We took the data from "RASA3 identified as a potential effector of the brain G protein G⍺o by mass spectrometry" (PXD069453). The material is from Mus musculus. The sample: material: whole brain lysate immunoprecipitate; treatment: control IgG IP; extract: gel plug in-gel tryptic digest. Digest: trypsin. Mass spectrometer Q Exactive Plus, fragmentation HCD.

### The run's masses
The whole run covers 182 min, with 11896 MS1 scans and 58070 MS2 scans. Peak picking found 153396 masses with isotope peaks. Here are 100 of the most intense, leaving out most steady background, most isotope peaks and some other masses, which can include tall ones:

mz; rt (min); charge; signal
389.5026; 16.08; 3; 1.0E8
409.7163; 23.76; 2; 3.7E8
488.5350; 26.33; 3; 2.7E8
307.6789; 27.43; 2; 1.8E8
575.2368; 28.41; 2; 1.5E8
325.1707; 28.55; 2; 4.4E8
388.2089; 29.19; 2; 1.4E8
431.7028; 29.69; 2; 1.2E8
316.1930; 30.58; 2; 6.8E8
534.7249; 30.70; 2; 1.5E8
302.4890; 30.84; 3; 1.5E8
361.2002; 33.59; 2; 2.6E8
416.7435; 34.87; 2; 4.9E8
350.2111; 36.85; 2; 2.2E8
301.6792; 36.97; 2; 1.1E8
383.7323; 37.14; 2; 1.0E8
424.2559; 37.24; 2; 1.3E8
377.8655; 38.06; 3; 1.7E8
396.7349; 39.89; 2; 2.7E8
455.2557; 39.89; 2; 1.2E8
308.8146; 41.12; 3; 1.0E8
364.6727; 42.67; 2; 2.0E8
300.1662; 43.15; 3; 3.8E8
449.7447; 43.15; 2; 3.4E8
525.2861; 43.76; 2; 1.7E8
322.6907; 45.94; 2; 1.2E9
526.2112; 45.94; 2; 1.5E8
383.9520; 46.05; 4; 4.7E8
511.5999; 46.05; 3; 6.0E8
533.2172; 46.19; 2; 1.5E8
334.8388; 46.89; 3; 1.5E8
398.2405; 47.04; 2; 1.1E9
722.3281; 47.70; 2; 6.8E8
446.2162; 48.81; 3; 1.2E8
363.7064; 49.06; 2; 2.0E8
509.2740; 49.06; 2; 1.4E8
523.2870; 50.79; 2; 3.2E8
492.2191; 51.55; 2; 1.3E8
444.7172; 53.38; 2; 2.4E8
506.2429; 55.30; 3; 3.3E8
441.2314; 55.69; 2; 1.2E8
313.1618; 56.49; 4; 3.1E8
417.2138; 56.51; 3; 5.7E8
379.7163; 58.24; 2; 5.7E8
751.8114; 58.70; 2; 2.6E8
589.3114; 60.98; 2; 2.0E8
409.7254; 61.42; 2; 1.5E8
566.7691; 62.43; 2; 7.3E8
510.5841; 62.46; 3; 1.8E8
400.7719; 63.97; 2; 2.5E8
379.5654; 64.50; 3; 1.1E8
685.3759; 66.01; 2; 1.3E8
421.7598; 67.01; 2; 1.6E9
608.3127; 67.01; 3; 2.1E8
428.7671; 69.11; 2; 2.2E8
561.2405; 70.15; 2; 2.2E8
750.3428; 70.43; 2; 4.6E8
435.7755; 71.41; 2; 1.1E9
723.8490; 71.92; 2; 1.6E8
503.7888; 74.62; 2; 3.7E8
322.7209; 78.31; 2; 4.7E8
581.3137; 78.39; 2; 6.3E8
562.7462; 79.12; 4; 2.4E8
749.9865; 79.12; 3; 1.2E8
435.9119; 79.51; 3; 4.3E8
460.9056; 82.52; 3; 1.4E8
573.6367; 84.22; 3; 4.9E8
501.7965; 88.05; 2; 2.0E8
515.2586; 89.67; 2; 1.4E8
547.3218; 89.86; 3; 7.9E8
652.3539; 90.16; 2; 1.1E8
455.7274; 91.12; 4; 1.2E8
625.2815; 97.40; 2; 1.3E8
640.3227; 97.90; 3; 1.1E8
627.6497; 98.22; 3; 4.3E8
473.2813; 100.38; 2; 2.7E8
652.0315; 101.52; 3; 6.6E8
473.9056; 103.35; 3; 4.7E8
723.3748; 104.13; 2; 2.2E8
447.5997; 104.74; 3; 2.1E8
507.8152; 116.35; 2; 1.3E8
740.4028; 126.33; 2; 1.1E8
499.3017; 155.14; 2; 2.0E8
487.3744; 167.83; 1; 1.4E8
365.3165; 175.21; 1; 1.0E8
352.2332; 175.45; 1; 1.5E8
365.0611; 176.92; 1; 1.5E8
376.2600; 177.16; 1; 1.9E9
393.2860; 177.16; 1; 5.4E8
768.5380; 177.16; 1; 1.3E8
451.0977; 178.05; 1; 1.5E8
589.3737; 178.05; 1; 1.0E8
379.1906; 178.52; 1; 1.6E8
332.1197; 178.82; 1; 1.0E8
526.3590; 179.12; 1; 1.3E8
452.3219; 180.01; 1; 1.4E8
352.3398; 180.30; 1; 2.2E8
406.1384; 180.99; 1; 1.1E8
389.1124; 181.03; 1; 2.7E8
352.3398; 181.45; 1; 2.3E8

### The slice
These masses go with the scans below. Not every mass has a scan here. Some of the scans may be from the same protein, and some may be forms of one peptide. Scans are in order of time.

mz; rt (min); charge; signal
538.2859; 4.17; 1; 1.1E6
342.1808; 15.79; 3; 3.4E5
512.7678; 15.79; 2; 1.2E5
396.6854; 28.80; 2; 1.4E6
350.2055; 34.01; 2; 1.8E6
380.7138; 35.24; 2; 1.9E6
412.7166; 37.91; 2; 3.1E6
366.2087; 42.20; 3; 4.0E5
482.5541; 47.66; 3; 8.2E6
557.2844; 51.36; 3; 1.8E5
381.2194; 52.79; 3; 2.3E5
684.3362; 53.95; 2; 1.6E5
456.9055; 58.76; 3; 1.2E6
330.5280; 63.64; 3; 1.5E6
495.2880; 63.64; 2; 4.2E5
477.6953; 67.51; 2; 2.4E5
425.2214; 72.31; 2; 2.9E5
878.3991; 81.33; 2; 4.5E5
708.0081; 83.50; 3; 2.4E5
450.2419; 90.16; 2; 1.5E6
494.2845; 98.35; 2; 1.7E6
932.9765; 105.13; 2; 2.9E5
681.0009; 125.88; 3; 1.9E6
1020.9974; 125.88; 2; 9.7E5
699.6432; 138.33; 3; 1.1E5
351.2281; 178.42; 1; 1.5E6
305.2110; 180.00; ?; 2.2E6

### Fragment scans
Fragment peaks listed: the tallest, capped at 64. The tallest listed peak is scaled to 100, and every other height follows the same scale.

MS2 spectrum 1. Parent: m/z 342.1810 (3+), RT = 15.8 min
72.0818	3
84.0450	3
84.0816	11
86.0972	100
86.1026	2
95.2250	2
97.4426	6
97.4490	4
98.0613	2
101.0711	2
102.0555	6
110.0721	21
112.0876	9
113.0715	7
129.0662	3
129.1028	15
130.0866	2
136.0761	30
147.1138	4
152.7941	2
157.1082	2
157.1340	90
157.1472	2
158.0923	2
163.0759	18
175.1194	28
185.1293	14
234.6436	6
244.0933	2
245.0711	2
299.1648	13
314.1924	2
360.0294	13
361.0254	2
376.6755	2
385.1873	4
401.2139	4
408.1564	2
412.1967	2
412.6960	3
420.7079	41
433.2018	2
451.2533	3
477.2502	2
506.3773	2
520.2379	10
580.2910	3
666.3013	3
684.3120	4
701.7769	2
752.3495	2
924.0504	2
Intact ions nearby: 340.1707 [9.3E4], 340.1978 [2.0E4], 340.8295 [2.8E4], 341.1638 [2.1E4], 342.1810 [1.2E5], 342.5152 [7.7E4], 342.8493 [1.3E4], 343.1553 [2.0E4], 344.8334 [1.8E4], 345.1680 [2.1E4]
Annotated peaks: 175.1194: y1, 234.6436: y3^2, 299.1648: y4^2, 385.1873: y6^2, 420.7079: y7^2, 477.2502: y8^2, 185.1293: b2, 157.1082: y1-18, 158.0923: y1-17, 314.1924: y2-17, 451.2533: y3-17, 580.2910: y4-17, 752.3495: y6-17, 376.6755: y6-17^2, 412.1967: y7-17^2, 157.1340: a2, 101.0711: int AG-28, 129.0662: int AG, 244.0933: int AGD, 84.0450: E-18 immonium, 86.0972: L/I immonium, 102.0555: E immonium, 110.0721: H immonium, 112.0876: R-17 immonium
Hits: {"AIAGDEHRR": 0.99}
From: Serine/threonine-protein phosphatase 5 (Ppp5c, Q60676)

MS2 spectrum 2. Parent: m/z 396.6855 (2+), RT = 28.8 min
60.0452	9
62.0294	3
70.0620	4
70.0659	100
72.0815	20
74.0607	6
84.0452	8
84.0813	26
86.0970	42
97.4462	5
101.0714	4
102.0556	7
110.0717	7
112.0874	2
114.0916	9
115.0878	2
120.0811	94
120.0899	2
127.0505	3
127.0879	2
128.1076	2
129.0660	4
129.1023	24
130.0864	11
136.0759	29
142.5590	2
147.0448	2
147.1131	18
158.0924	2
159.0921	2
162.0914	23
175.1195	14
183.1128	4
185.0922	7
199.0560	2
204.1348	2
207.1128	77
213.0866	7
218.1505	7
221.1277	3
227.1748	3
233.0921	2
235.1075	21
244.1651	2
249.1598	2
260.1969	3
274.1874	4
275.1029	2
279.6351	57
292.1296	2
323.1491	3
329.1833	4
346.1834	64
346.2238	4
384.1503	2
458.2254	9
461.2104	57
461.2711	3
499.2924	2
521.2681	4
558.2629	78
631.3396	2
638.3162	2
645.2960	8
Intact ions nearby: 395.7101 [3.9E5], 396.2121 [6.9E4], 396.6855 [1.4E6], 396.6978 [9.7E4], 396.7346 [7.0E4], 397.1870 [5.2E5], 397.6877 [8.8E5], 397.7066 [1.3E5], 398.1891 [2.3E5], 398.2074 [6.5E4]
Annotated peaks: 175.1195: y1, 346.1834: y3, 461.2104: y4, 558.2629: y5, 279.6351: y5^2, 645.2960: y6, 323.1491: y6^2, 235.1075: b2, 158.0924: y1-17, 207.1128: a2, 185.0922: int SP, 213.0866: int PD, 384.1503: int PDGN, 60.0452: S immonium, 70.0659: P immonium, 112.0874: R-17 immonium, 120.0811: F immonium
Hits: {"FSPDGNR": 0.98}
From: WD repeat-containing protein 1 (Wdr1, O88342)

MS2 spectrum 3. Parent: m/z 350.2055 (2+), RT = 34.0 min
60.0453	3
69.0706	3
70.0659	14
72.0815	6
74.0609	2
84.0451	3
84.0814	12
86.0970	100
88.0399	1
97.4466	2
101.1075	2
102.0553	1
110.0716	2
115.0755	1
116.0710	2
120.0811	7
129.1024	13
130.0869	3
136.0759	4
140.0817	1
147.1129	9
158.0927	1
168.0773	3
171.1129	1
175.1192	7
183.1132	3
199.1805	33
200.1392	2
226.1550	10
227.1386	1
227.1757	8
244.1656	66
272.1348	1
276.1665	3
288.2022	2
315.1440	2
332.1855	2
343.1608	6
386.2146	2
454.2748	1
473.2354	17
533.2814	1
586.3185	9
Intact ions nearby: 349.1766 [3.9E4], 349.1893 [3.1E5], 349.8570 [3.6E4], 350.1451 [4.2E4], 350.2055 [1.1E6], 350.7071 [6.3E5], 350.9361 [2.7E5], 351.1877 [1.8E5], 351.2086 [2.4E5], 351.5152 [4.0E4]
Annotated peaks: 147.1129: y1, 244.1656: y2, 473.2354: y5, 586.3185: y6, 227.1757: b2, 129.1024: y1-18, 130.0869: y1-17, 226.1550: y2-18, 227.1386: y2-17, 199.1805: a2, 171.1129: int LG, 343.1608: int LGGD, 70.0659: P immonium, 84.0814: K-17 immonium, 86.0970: L/I immonium, 88.0399: D immonium, 101.1075: K immonium
Hits: {"ILGGDPK": 0.95}
From: WD repeat-containing protein 1 (Wdr1, O88342)

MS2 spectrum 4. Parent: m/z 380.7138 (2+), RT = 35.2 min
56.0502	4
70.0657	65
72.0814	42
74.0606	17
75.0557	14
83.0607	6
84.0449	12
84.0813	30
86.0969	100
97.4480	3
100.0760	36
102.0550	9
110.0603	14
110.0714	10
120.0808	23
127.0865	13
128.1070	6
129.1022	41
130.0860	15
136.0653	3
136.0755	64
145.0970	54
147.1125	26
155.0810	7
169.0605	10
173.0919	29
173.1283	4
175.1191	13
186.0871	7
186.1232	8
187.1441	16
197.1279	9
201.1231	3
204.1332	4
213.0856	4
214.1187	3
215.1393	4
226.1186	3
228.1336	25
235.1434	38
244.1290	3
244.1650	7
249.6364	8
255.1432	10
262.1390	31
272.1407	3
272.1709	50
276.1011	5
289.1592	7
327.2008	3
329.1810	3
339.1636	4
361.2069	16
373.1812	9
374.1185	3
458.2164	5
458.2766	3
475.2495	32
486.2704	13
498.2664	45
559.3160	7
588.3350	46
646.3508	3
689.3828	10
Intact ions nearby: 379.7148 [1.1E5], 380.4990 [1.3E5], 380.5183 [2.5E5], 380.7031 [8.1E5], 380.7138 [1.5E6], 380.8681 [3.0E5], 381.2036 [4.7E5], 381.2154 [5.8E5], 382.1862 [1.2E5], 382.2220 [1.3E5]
Annotated peaks: 147.1125: y1, 262.1390: y2, 361.2069: y3, 475.2495: y4, 588.3350: y5, 689.3828: y6, 173.0919: b2, 129.1022: y1-18, 130.0860: y1-17, 244.1290: y2-18, 155.0810: b2-18, 145.0970: a2, 327.2008: int LNV, 329.1810: int TLN, 72.0814: V immonium, 74.0606: T immonium, 84.0813: K-17 immonium, 86.0969: L/I immonium
Hits: {"ATLNVDK": 0.99}
From: Synaptosomal-associated protein 47 (Snap47, Q8R570)

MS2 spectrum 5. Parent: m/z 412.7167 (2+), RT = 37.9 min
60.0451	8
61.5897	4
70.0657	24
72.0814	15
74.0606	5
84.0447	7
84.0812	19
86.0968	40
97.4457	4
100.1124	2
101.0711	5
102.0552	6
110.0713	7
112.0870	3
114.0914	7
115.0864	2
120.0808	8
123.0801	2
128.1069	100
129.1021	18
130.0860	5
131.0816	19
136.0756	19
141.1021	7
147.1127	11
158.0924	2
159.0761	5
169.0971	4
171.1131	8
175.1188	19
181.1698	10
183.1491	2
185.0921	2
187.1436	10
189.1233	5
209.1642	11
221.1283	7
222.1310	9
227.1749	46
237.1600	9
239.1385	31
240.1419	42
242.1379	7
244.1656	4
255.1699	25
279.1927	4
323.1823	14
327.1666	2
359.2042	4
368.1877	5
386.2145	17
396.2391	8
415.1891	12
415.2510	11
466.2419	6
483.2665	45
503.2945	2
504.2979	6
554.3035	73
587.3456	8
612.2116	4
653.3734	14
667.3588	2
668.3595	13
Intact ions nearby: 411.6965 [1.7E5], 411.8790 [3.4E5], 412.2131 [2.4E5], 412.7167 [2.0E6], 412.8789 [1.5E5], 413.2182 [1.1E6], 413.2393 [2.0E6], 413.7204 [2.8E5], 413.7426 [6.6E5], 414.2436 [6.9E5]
Annotated peaks: no ion series assigned
Hits: no reliable match

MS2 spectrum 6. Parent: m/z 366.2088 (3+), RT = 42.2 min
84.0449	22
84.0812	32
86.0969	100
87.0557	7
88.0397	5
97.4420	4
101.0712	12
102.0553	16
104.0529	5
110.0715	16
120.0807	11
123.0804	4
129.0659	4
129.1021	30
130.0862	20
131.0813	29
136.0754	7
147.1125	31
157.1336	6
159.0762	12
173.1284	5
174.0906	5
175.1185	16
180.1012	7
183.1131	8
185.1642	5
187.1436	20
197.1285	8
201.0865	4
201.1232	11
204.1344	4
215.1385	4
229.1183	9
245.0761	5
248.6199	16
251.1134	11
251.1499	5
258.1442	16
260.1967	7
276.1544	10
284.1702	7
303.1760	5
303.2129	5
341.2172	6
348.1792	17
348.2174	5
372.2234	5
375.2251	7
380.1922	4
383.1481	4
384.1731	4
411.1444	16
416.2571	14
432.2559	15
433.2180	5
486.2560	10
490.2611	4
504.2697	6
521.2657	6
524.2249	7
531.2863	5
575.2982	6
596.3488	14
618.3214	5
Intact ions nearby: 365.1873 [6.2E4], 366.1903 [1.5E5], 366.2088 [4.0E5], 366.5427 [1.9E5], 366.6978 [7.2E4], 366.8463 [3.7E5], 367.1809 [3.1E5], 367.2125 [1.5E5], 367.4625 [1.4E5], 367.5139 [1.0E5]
Annotated peaks: 147.1125: y1, 284.1702: y2, 596.3488: y5, 159.0762: b2, 129.1021: y1-18, 130.0862: y1-17, 131.0813: a2, 84.0449: Q-17 immonium, 84.0812: K-17 immonium, 86.0969: L/I immonium, 101.0712: Q immonium, 110.0715: H immonium
Hits: {"SAQTIAQLHK": 0.90}
From: Transmembrane and coiled-coil domains protein 2 (Tmcc2, Q80W04)

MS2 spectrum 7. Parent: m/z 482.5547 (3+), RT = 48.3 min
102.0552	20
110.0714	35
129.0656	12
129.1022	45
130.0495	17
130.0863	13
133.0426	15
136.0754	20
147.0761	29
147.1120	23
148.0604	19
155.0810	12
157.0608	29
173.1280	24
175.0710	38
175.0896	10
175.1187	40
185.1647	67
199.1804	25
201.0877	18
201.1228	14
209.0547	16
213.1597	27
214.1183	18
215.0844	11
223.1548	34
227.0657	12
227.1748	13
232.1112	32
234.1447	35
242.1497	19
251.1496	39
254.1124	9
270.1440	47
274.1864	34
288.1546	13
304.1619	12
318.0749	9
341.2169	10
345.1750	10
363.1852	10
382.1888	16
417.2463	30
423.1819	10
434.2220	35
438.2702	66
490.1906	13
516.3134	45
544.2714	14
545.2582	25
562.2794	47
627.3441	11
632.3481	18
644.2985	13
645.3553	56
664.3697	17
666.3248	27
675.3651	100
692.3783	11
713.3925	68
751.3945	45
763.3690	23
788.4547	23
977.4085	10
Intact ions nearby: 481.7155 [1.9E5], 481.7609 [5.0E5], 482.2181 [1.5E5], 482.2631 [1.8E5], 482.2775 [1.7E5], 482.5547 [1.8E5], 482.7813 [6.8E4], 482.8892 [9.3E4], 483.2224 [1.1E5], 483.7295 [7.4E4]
Annotated peaks: no ion series assigned
Hits: unidentified

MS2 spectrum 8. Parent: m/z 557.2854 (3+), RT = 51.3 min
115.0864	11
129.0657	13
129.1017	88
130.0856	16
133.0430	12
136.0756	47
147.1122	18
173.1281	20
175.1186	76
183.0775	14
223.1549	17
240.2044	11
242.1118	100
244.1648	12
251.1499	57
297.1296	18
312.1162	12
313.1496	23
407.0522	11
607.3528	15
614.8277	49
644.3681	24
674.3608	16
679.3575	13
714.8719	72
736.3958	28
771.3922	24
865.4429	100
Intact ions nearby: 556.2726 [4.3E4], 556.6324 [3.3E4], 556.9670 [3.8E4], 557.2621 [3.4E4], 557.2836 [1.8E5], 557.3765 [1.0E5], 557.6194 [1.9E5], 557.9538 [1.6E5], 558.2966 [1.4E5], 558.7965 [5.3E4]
Annotated peaks: 175.1186: y1, 644.3681: y6, 614.8277: y11^2, 679.3575: y12^2, 714.8719: y13^2, 242.1118: b2, 313.1496: b3, 129.0657: int GA, 136.0756: Y immonium
Hits: {"(ac)-AQAEGAYHRPLATSR": 0.85}
From: Vesicle transport protein USE1 (Use1, Q9CQ56)

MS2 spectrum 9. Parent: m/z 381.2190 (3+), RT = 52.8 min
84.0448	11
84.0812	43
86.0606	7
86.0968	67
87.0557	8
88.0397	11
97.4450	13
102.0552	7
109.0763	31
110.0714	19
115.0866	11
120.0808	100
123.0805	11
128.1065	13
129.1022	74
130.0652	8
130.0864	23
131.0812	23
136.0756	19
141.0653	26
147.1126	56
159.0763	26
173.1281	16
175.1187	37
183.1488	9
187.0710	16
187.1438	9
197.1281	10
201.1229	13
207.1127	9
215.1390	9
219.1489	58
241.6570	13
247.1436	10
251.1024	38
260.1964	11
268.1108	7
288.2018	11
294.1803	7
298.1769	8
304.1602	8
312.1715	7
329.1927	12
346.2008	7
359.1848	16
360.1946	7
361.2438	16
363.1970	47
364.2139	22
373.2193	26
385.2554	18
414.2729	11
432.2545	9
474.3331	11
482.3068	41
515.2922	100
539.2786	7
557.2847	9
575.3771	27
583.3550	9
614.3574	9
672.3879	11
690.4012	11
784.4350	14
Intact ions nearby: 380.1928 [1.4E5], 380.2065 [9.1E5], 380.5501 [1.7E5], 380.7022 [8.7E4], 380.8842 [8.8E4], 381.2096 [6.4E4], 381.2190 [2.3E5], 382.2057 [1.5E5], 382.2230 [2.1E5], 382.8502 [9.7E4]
Annotated peaks: 147.1126: y1, 414.2729: y4, 784.4350: y7, 159.0763: b2, 129.1022: y1-18, 130.0864: y1-17, 201.1229: y2-17, 141.0653: b2-18, 312.1715: b6-18^2, 131.0812: a2, 84.0812: K-17 immonium
Hits: {"SAAKPWSPVAK": 0.90}
From: Cytospin-B (Specc1, Q5SXY1)

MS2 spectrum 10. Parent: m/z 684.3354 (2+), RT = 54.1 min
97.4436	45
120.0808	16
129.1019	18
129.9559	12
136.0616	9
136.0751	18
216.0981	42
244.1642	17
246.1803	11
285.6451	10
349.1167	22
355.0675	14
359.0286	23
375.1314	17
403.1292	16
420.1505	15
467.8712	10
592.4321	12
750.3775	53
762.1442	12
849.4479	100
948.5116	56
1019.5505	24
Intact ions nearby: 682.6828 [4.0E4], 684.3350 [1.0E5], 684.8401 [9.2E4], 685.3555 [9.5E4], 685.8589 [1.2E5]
Annotated peaks: 246.1803: y2, 750.3775: y7, 849.4479: y8, 948.5116: y9, 1019.5505: y10, 349.1167: b3, 420.1505: b4, 129.1019: y1-18, 403.1292: b4-17
Hits: {"SNM(ox)AVVTC(cam)GSVVK": 0.90}
From: Stromal cell-derived factor 2 (Sdf2, Q9DCT5)

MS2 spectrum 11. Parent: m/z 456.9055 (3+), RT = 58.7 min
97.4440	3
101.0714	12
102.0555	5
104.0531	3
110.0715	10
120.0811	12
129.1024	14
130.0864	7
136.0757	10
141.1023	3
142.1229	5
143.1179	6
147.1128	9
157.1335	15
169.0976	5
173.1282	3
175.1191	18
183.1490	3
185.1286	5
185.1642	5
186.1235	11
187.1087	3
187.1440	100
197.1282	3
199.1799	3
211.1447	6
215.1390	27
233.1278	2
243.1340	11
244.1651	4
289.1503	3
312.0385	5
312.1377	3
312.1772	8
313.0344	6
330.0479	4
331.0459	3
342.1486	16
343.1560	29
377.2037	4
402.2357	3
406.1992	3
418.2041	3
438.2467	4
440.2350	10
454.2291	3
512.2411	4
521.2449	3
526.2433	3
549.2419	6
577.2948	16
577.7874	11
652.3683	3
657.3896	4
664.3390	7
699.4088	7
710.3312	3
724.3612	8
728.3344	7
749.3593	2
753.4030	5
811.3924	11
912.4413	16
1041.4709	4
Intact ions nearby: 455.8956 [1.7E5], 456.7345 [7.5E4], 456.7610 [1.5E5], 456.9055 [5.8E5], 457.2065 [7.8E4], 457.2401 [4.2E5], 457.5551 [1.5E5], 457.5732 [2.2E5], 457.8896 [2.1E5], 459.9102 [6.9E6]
Annotated peaks: 175.1191: y1, 312.1772: y2, 440.2350: y3, 577.2948: y4, 289.1503: y4^2, 724.3612: y5, 811.3924: y6, 406.1992: y6^2, 912.4413: y7, 521.2449: y8^2, 577.7874: y9^2, 215.1390: b2, 512.2411: y8-18^2, 197.1282: b2-18, 187.1440: a2, 243.1340: int LE, 101.0714: Q immonium, 102.0555: E immonium, 110.0715: H immonium, 120.0811: F immonium
Hits: {"TILETSFHQHR": 0.99}
From: Cytospin-B (Specc1, Q5SXY1)

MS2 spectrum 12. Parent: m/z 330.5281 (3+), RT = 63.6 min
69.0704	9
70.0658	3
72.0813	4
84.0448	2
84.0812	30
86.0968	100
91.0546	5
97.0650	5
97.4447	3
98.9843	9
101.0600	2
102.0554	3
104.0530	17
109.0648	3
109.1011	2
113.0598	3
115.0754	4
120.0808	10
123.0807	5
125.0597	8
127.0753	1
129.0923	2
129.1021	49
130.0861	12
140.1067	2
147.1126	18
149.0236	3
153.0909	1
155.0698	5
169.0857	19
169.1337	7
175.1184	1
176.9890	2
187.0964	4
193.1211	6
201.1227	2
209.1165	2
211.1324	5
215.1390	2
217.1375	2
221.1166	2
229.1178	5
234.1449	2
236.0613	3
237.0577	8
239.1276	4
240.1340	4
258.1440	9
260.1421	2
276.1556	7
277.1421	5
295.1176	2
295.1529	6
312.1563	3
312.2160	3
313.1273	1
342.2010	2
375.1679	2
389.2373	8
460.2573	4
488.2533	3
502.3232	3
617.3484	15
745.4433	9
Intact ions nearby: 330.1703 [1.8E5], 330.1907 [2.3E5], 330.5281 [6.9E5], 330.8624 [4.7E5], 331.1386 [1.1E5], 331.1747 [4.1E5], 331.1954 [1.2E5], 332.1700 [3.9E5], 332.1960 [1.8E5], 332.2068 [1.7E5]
Annotated peaks: 147.1126: y1, 276.1556: y2, 389.2373: y3, 502.3232: y4, 617.3484: y5, 745.4433: y6, 488.2533: b4, 129.1021: y1-18, 130.0861: y1-17, 258.1440: y2-18, 217.1375: a2, 460.2573: a4, 201.1227: int DI-28, 229.1178: int DI, 260.1421: int MK, 342.2010: int DIL, 375.1679: int MKD, 84.0448: E-18 immonium, 84.0812: K-17 immonium, 86.0968: L/I immonium, 102.0554: E immonium, 104.0530: M immonium
Hits: {"IMKDILEK": 0.99}
From: Heat shock protein HSP 90-alpha (Hsp90aa1, P07901)

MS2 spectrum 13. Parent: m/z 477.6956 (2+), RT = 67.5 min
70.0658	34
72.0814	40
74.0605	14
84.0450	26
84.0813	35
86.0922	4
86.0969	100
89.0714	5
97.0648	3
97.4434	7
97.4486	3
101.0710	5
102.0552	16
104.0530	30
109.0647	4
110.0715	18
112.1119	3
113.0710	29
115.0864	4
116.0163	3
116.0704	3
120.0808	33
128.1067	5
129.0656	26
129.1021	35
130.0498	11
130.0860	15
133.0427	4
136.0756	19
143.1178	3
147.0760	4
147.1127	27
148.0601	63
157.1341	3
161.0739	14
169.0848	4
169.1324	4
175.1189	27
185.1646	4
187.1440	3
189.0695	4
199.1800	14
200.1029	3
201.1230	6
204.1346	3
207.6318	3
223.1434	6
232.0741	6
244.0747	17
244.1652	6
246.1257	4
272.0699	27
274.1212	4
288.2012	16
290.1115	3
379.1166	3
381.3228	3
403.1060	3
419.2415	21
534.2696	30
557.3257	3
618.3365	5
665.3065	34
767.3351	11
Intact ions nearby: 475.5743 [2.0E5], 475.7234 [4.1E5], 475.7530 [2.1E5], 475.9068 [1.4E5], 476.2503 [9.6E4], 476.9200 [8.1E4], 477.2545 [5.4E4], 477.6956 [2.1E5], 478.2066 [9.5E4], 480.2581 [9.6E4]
Annotated peaks: 175.1189: y1, 288.2012: y2, 419.2415: y3, 534.2696: y4, 665.3065: y5, 272.0699: b2-18, 403.1060: b3-18, 102.0552: a1, 84.0450: E-18 immonium, 86.0969: L/I immonium, 104.0530: M immonium, 133.0427: C(cam) immonium
Hits: {"EC(cam)MDMLR": 0.99}
From: Glutaminase kidney isoform, mitochondrial (Gls, D3Z7P3)

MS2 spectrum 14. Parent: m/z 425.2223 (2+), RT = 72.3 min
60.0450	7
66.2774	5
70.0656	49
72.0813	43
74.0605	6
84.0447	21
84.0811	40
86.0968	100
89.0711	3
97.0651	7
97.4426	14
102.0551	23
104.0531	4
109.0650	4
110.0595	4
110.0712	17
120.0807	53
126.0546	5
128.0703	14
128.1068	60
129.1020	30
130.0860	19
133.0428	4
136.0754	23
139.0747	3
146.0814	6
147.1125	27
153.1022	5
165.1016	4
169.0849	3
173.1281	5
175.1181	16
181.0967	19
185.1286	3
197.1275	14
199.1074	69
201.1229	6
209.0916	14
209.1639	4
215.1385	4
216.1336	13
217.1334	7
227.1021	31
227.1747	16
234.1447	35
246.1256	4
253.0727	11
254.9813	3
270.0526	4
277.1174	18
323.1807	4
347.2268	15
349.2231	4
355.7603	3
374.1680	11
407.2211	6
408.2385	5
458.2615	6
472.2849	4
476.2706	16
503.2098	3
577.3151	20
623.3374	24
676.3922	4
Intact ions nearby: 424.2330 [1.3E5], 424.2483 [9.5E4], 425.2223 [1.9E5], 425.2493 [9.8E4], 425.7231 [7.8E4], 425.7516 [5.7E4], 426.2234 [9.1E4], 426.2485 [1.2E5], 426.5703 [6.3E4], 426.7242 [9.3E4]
Annotated peaks: 147.1125: y1, 234.1447: y2, 347.2268: y3, 476.2706: y4, 623.3374: y5, 227.1021: b2, 374.1680: b3, 503.2098: b4, 129.1020: y1-18, 130.0860: y1-17, 216.1336: y2-18, 458.2615: y4-18, 209.0916: b2-18, 128.0703: a1, 199.1074: a2, 173.1281: int IS-28, 201.1229: int IS, 277.1174: int FE, 60.0450: S immonium, 84.0447: E-18 immonium, 84.0811: K-17 immonium, 86.0968: L/I immonium, 102.0551: E immonium, 120.0807: F immonium
Hits: {"(+26)-EAFEISK": 0.80}
From: 14-3-3 protein zeta/delta (Ywhaz, P63101) (or a close relative), if the peptide is right

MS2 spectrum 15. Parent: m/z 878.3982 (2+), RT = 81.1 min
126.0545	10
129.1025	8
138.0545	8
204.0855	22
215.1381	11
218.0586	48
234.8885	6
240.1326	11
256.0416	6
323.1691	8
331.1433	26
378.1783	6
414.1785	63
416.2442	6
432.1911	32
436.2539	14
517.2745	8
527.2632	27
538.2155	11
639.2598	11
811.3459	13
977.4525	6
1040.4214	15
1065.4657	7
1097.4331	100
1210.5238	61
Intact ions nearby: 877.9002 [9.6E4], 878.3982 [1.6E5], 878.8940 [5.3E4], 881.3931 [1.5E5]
Annotated peaks: no ion series assigned
Hits: unidentified

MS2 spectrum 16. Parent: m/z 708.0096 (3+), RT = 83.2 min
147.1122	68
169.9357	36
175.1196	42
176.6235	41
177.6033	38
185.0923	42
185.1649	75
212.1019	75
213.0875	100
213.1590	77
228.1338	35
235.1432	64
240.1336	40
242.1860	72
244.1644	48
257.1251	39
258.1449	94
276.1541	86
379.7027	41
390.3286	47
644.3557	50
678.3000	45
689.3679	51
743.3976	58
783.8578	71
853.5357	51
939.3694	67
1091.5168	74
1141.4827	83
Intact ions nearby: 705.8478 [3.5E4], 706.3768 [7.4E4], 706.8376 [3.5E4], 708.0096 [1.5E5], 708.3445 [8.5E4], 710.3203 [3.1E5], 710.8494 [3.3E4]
Annotated peaks: no ion series assigned
Hits: unknown

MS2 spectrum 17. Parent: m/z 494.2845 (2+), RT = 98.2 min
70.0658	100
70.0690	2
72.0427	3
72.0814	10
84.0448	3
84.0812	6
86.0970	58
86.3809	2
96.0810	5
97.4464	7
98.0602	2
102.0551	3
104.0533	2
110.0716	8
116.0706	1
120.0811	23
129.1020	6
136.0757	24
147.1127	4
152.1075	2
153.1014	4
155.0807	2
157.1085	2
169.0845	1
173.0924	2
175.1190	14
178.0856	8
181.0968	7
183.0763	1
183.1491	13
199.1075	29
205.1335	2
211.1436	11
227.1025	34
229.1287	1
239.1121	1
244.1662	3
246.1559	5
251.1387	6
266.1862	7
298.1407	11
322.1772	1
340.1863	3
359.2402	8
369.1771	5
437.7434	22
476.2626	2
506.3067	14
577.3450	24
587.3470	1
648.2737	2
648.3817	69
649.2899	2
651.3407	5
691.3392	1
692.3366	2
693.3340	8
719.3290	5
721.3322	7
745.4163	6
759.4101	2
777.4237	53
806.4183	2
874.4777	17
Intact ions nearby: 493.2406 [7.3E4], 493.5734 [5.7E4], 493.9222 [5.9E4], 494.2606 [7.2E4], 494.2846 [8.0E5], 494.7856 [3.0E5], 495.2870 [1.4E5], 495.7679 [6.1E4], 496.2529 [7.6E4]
Annotated peaks: 175.1190: y1, 246.1559: y2, 359.2402: y3, 506.3067: y4, 577.3450: y5, 648.3817: y6, 777.4237: y7, 874.4777: y8, 437.7434: y8^2, 211.1436: b2, 340.1863: b3, 157.1085: y1-18, 229.1287: y2-17, 759.4101: y7-18, 322.1772: b3-18, 183.1491: a2, 199.1075: int PE-28, 227.1025: int PE, 298.1407: int PEA, 369.1771: int PEAA, 70.0658: P immonium, 84.0448: E-18 immonium, 86.0970: L/I immonium, 102.0551: E immonium, 120.0811: F immonium
Hits: {"LPEAAFLAR": 0.99}
From: Coatomer subunit beta' (Copb2, O55029)

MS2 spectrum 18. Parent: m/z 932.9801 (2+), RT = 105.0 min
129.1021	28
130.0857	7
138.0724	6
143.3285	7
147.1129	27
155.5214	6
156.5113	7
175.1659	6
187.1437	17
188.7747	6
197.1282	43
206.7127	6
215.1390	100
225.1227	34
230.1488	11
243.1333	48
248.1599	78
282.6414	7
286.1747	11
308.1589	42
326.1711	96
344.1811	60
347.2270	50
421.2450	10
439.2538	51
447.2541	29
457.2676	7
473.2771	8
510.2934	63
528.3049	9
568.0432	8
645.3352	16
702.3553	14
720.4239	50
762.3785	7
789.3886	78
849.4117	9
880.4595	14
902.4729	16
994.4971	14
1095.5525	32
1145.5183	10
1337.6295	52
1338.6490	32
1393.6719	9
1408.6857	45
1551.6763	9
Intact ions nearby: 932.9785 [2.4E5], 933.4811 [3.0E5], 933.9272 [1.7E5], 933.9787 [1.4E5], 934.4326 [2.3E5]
Annotated peaks: 147.1129: y1, 248.1599: y2, 347.2270: y3, 510.2934: y4, 720.4239: y6, 880.4595: y7, 994.4971: y8, 1095.5525: y9, 1337.6295: y11, 1408.6857: y12, 243.1333: b2, 344.1811: b3, 457.2676: b4, 528.3049: b5, 1145.5183: b10, 129.1021: y1-18, 130.0857: y1-17, 230.1488: y2-18, 225.1227: b2-18, 326.1711: b3-18, 439.2538: b4-18, 1338.6490: b12-17, 215.1390: a2, 286.1747: int TIA, 473.2771: int PLYV
Hits: {"(ac)-SITIANQTNC(cam)PLYVTK": 0.85}
From: Dihydropyrimidinase-related protein 2 (Dpysl2, O08553)

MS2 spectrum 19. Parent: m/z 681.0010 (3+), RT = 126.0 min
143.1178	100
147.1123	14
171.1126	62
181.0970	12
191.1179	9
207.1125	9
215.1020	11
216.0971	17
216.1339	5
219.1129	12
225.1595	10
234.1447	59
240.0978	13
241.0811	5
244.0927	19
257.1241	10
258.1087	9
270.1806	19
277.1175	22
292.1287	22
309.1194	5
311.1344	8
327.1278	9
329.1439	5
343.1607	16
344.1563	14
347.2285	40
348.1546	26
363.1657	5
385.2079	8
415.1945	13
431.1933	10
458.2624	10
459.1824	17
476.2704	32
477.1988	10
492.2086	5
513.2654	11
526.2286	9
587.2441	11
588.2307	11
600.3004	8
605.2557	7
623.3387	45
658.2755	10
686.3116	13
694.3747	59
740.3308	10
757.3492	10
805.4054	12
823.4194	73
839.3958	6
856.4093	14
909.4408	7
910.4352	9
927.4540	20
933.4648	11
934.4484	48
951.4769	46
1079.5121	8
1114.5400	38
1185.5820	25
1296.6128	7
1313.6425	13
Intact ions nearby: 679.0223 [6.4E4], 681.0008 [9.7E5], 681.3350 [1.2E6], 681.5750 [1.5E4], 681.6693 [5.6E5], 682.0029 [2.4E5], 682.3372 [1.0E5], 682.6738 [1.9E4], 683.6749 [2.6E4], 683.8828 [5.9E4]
Annotated peaks: 147.1123: y1, 234.1447: y2, 347.2285: y3, 476.2704: y4, 623.3387: y5, 694.3747: y6, 823.4194: y7, 951.4769: y8, 1114.5400: y9, 1185.5820: y10, 1313.6425: y11, 171.1126: b2, 270.1806: b3, 385.2079: b4, 513.2654: b5, 600.3004: b6, 856.4093: b8, 927.4540: b9, 216.1339: y2-18, 458.2624: y4-18, 805.4054: y7-18, 933.4648: y8-18, 934.4484: y8-17, 1296.6128: y11-17, 839.3958: b8-17, 909.4408: b9-18, 143.1178: a2, 191.1179: int AF-28, 215.1020: int VD, 216.0971: int QS, 219.1129: int AF, 240.0978: int QE-18, 244.0927: int DQ, 257.1241: int QQ, 258.1087: int QE, 277.1175: int FE, 292.1287: int YQ, 311.1344: int QEA-18, 329.1439: int QEA, 343.1607: int VDQ, 344.1563: int QSQ, 348.1546: int EAF, 363.1657: int QAY, 415.1945: int SQQA, 459.1824: int DQSQ, 477.1988: int EAFE, 492.2086: int AYQE
Hits: {"GIVDQSQQAYQEAFEISK": 0.99}
From: 14-3-3 protein zeta/delta (Ywhaz, P63101)

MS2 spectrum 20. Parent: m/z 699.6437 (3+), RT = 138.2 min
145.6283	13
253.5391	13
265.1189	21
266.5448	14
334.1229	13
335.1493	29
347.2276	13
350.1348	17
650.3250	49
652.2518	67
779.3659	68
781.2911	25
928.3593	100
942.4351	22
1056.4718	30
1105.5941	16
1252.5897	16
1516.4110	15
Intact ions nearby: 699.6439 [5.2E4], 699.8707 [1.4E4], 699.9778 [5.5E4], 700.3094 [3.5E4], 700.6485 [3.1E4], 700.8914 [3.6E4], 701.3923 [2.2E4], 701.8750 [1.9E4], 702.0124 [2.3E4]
Annotated peaks: 335.1493: y2, 652.2518: y5, 781.2911: y6, 928.3593: y7, 650.3250: b6, 779.3659: b7, 942.4351: b8, 1056.4718: b9
Hits: {"(+26)-THNSALEYNIFEGMEC(cam)R": 0.75}
From: Dihydropyrimidinase-related protein 2 (Dpysl2, O08553), if the peptide is right

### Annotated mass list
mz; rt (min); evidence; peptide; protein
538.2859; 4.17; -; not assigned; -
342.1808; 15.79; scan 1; AIAGDEHRR; Ppp5c
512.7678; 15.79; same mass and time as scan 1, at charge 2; AIAGDEHRR; Ppp5c
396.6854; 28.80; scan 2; FSPDGNR; Wdr1
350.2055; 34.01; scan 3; ILGGDPK; Wdr1
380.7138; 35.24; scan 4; ATLNVDK; Snap47
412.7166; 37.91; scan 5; not assigned; -
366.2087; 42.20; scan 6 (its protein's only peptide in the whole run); SAQTIAQLHK; Tmcc2 (rests on one peptide)
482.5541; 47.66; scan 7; not assigned; -
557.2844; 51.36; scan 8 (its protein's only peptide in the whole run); (ac)-AQAEGAYHRPLATSR; Use1 (rests on one peptide)
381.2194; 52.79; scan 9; SAAKPWSPVAK; Specc1
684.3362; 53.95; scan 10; SNM(ox)AVVTC(cam)GSVVK; Sdf2
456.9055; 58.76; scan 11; TILETSFHQHR; Specc1
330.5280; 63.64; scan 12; IMKDILEK; Hsp90aa1
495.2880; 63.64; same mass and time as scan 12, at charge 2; IMKDILEK; Hsp90aa1
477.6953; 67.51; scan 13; EC(cam)MDMLR; Gls
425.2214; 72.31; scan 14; (+26)-EAFEISK (uncertain); Ywhaz (or a close relative), if the peptide is right
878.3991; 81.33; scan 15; not assigned; -
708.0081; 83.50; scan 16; not assigned; -
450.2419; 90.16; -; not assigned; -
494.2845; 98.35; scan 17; LPEAAFLAR; Copb2
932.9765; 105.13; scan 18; (ac)-SITIANQTNC(cam)PLYVTK; Dpysl2
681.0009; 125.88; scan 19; GIVDQSQQAYQEAFEISK; Ywhaz
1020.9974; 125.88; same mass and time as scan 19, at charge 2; GIVDQSQQAYQEAFEISK; Ywhaz
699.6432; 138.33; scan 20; (+26)-THNSALEYNIFEGMEC(cam)R (uncertain); Dpysl2, if the peptide is right
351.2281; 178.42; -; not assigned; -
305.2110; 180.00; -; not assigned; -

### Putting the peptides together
- Scans 2 and 3: 2 peptides of WD repeat-containing protein 1 (Wdr1, O88342). These scans cover residues 22-28 and 197-203 of its 606 residues.
- Scans 9 and 11: 2 peptides of Cytospin-B (Specc1, Q5SXY1). These scans cover residues 3-13 and 419-429 of its 1067 residues.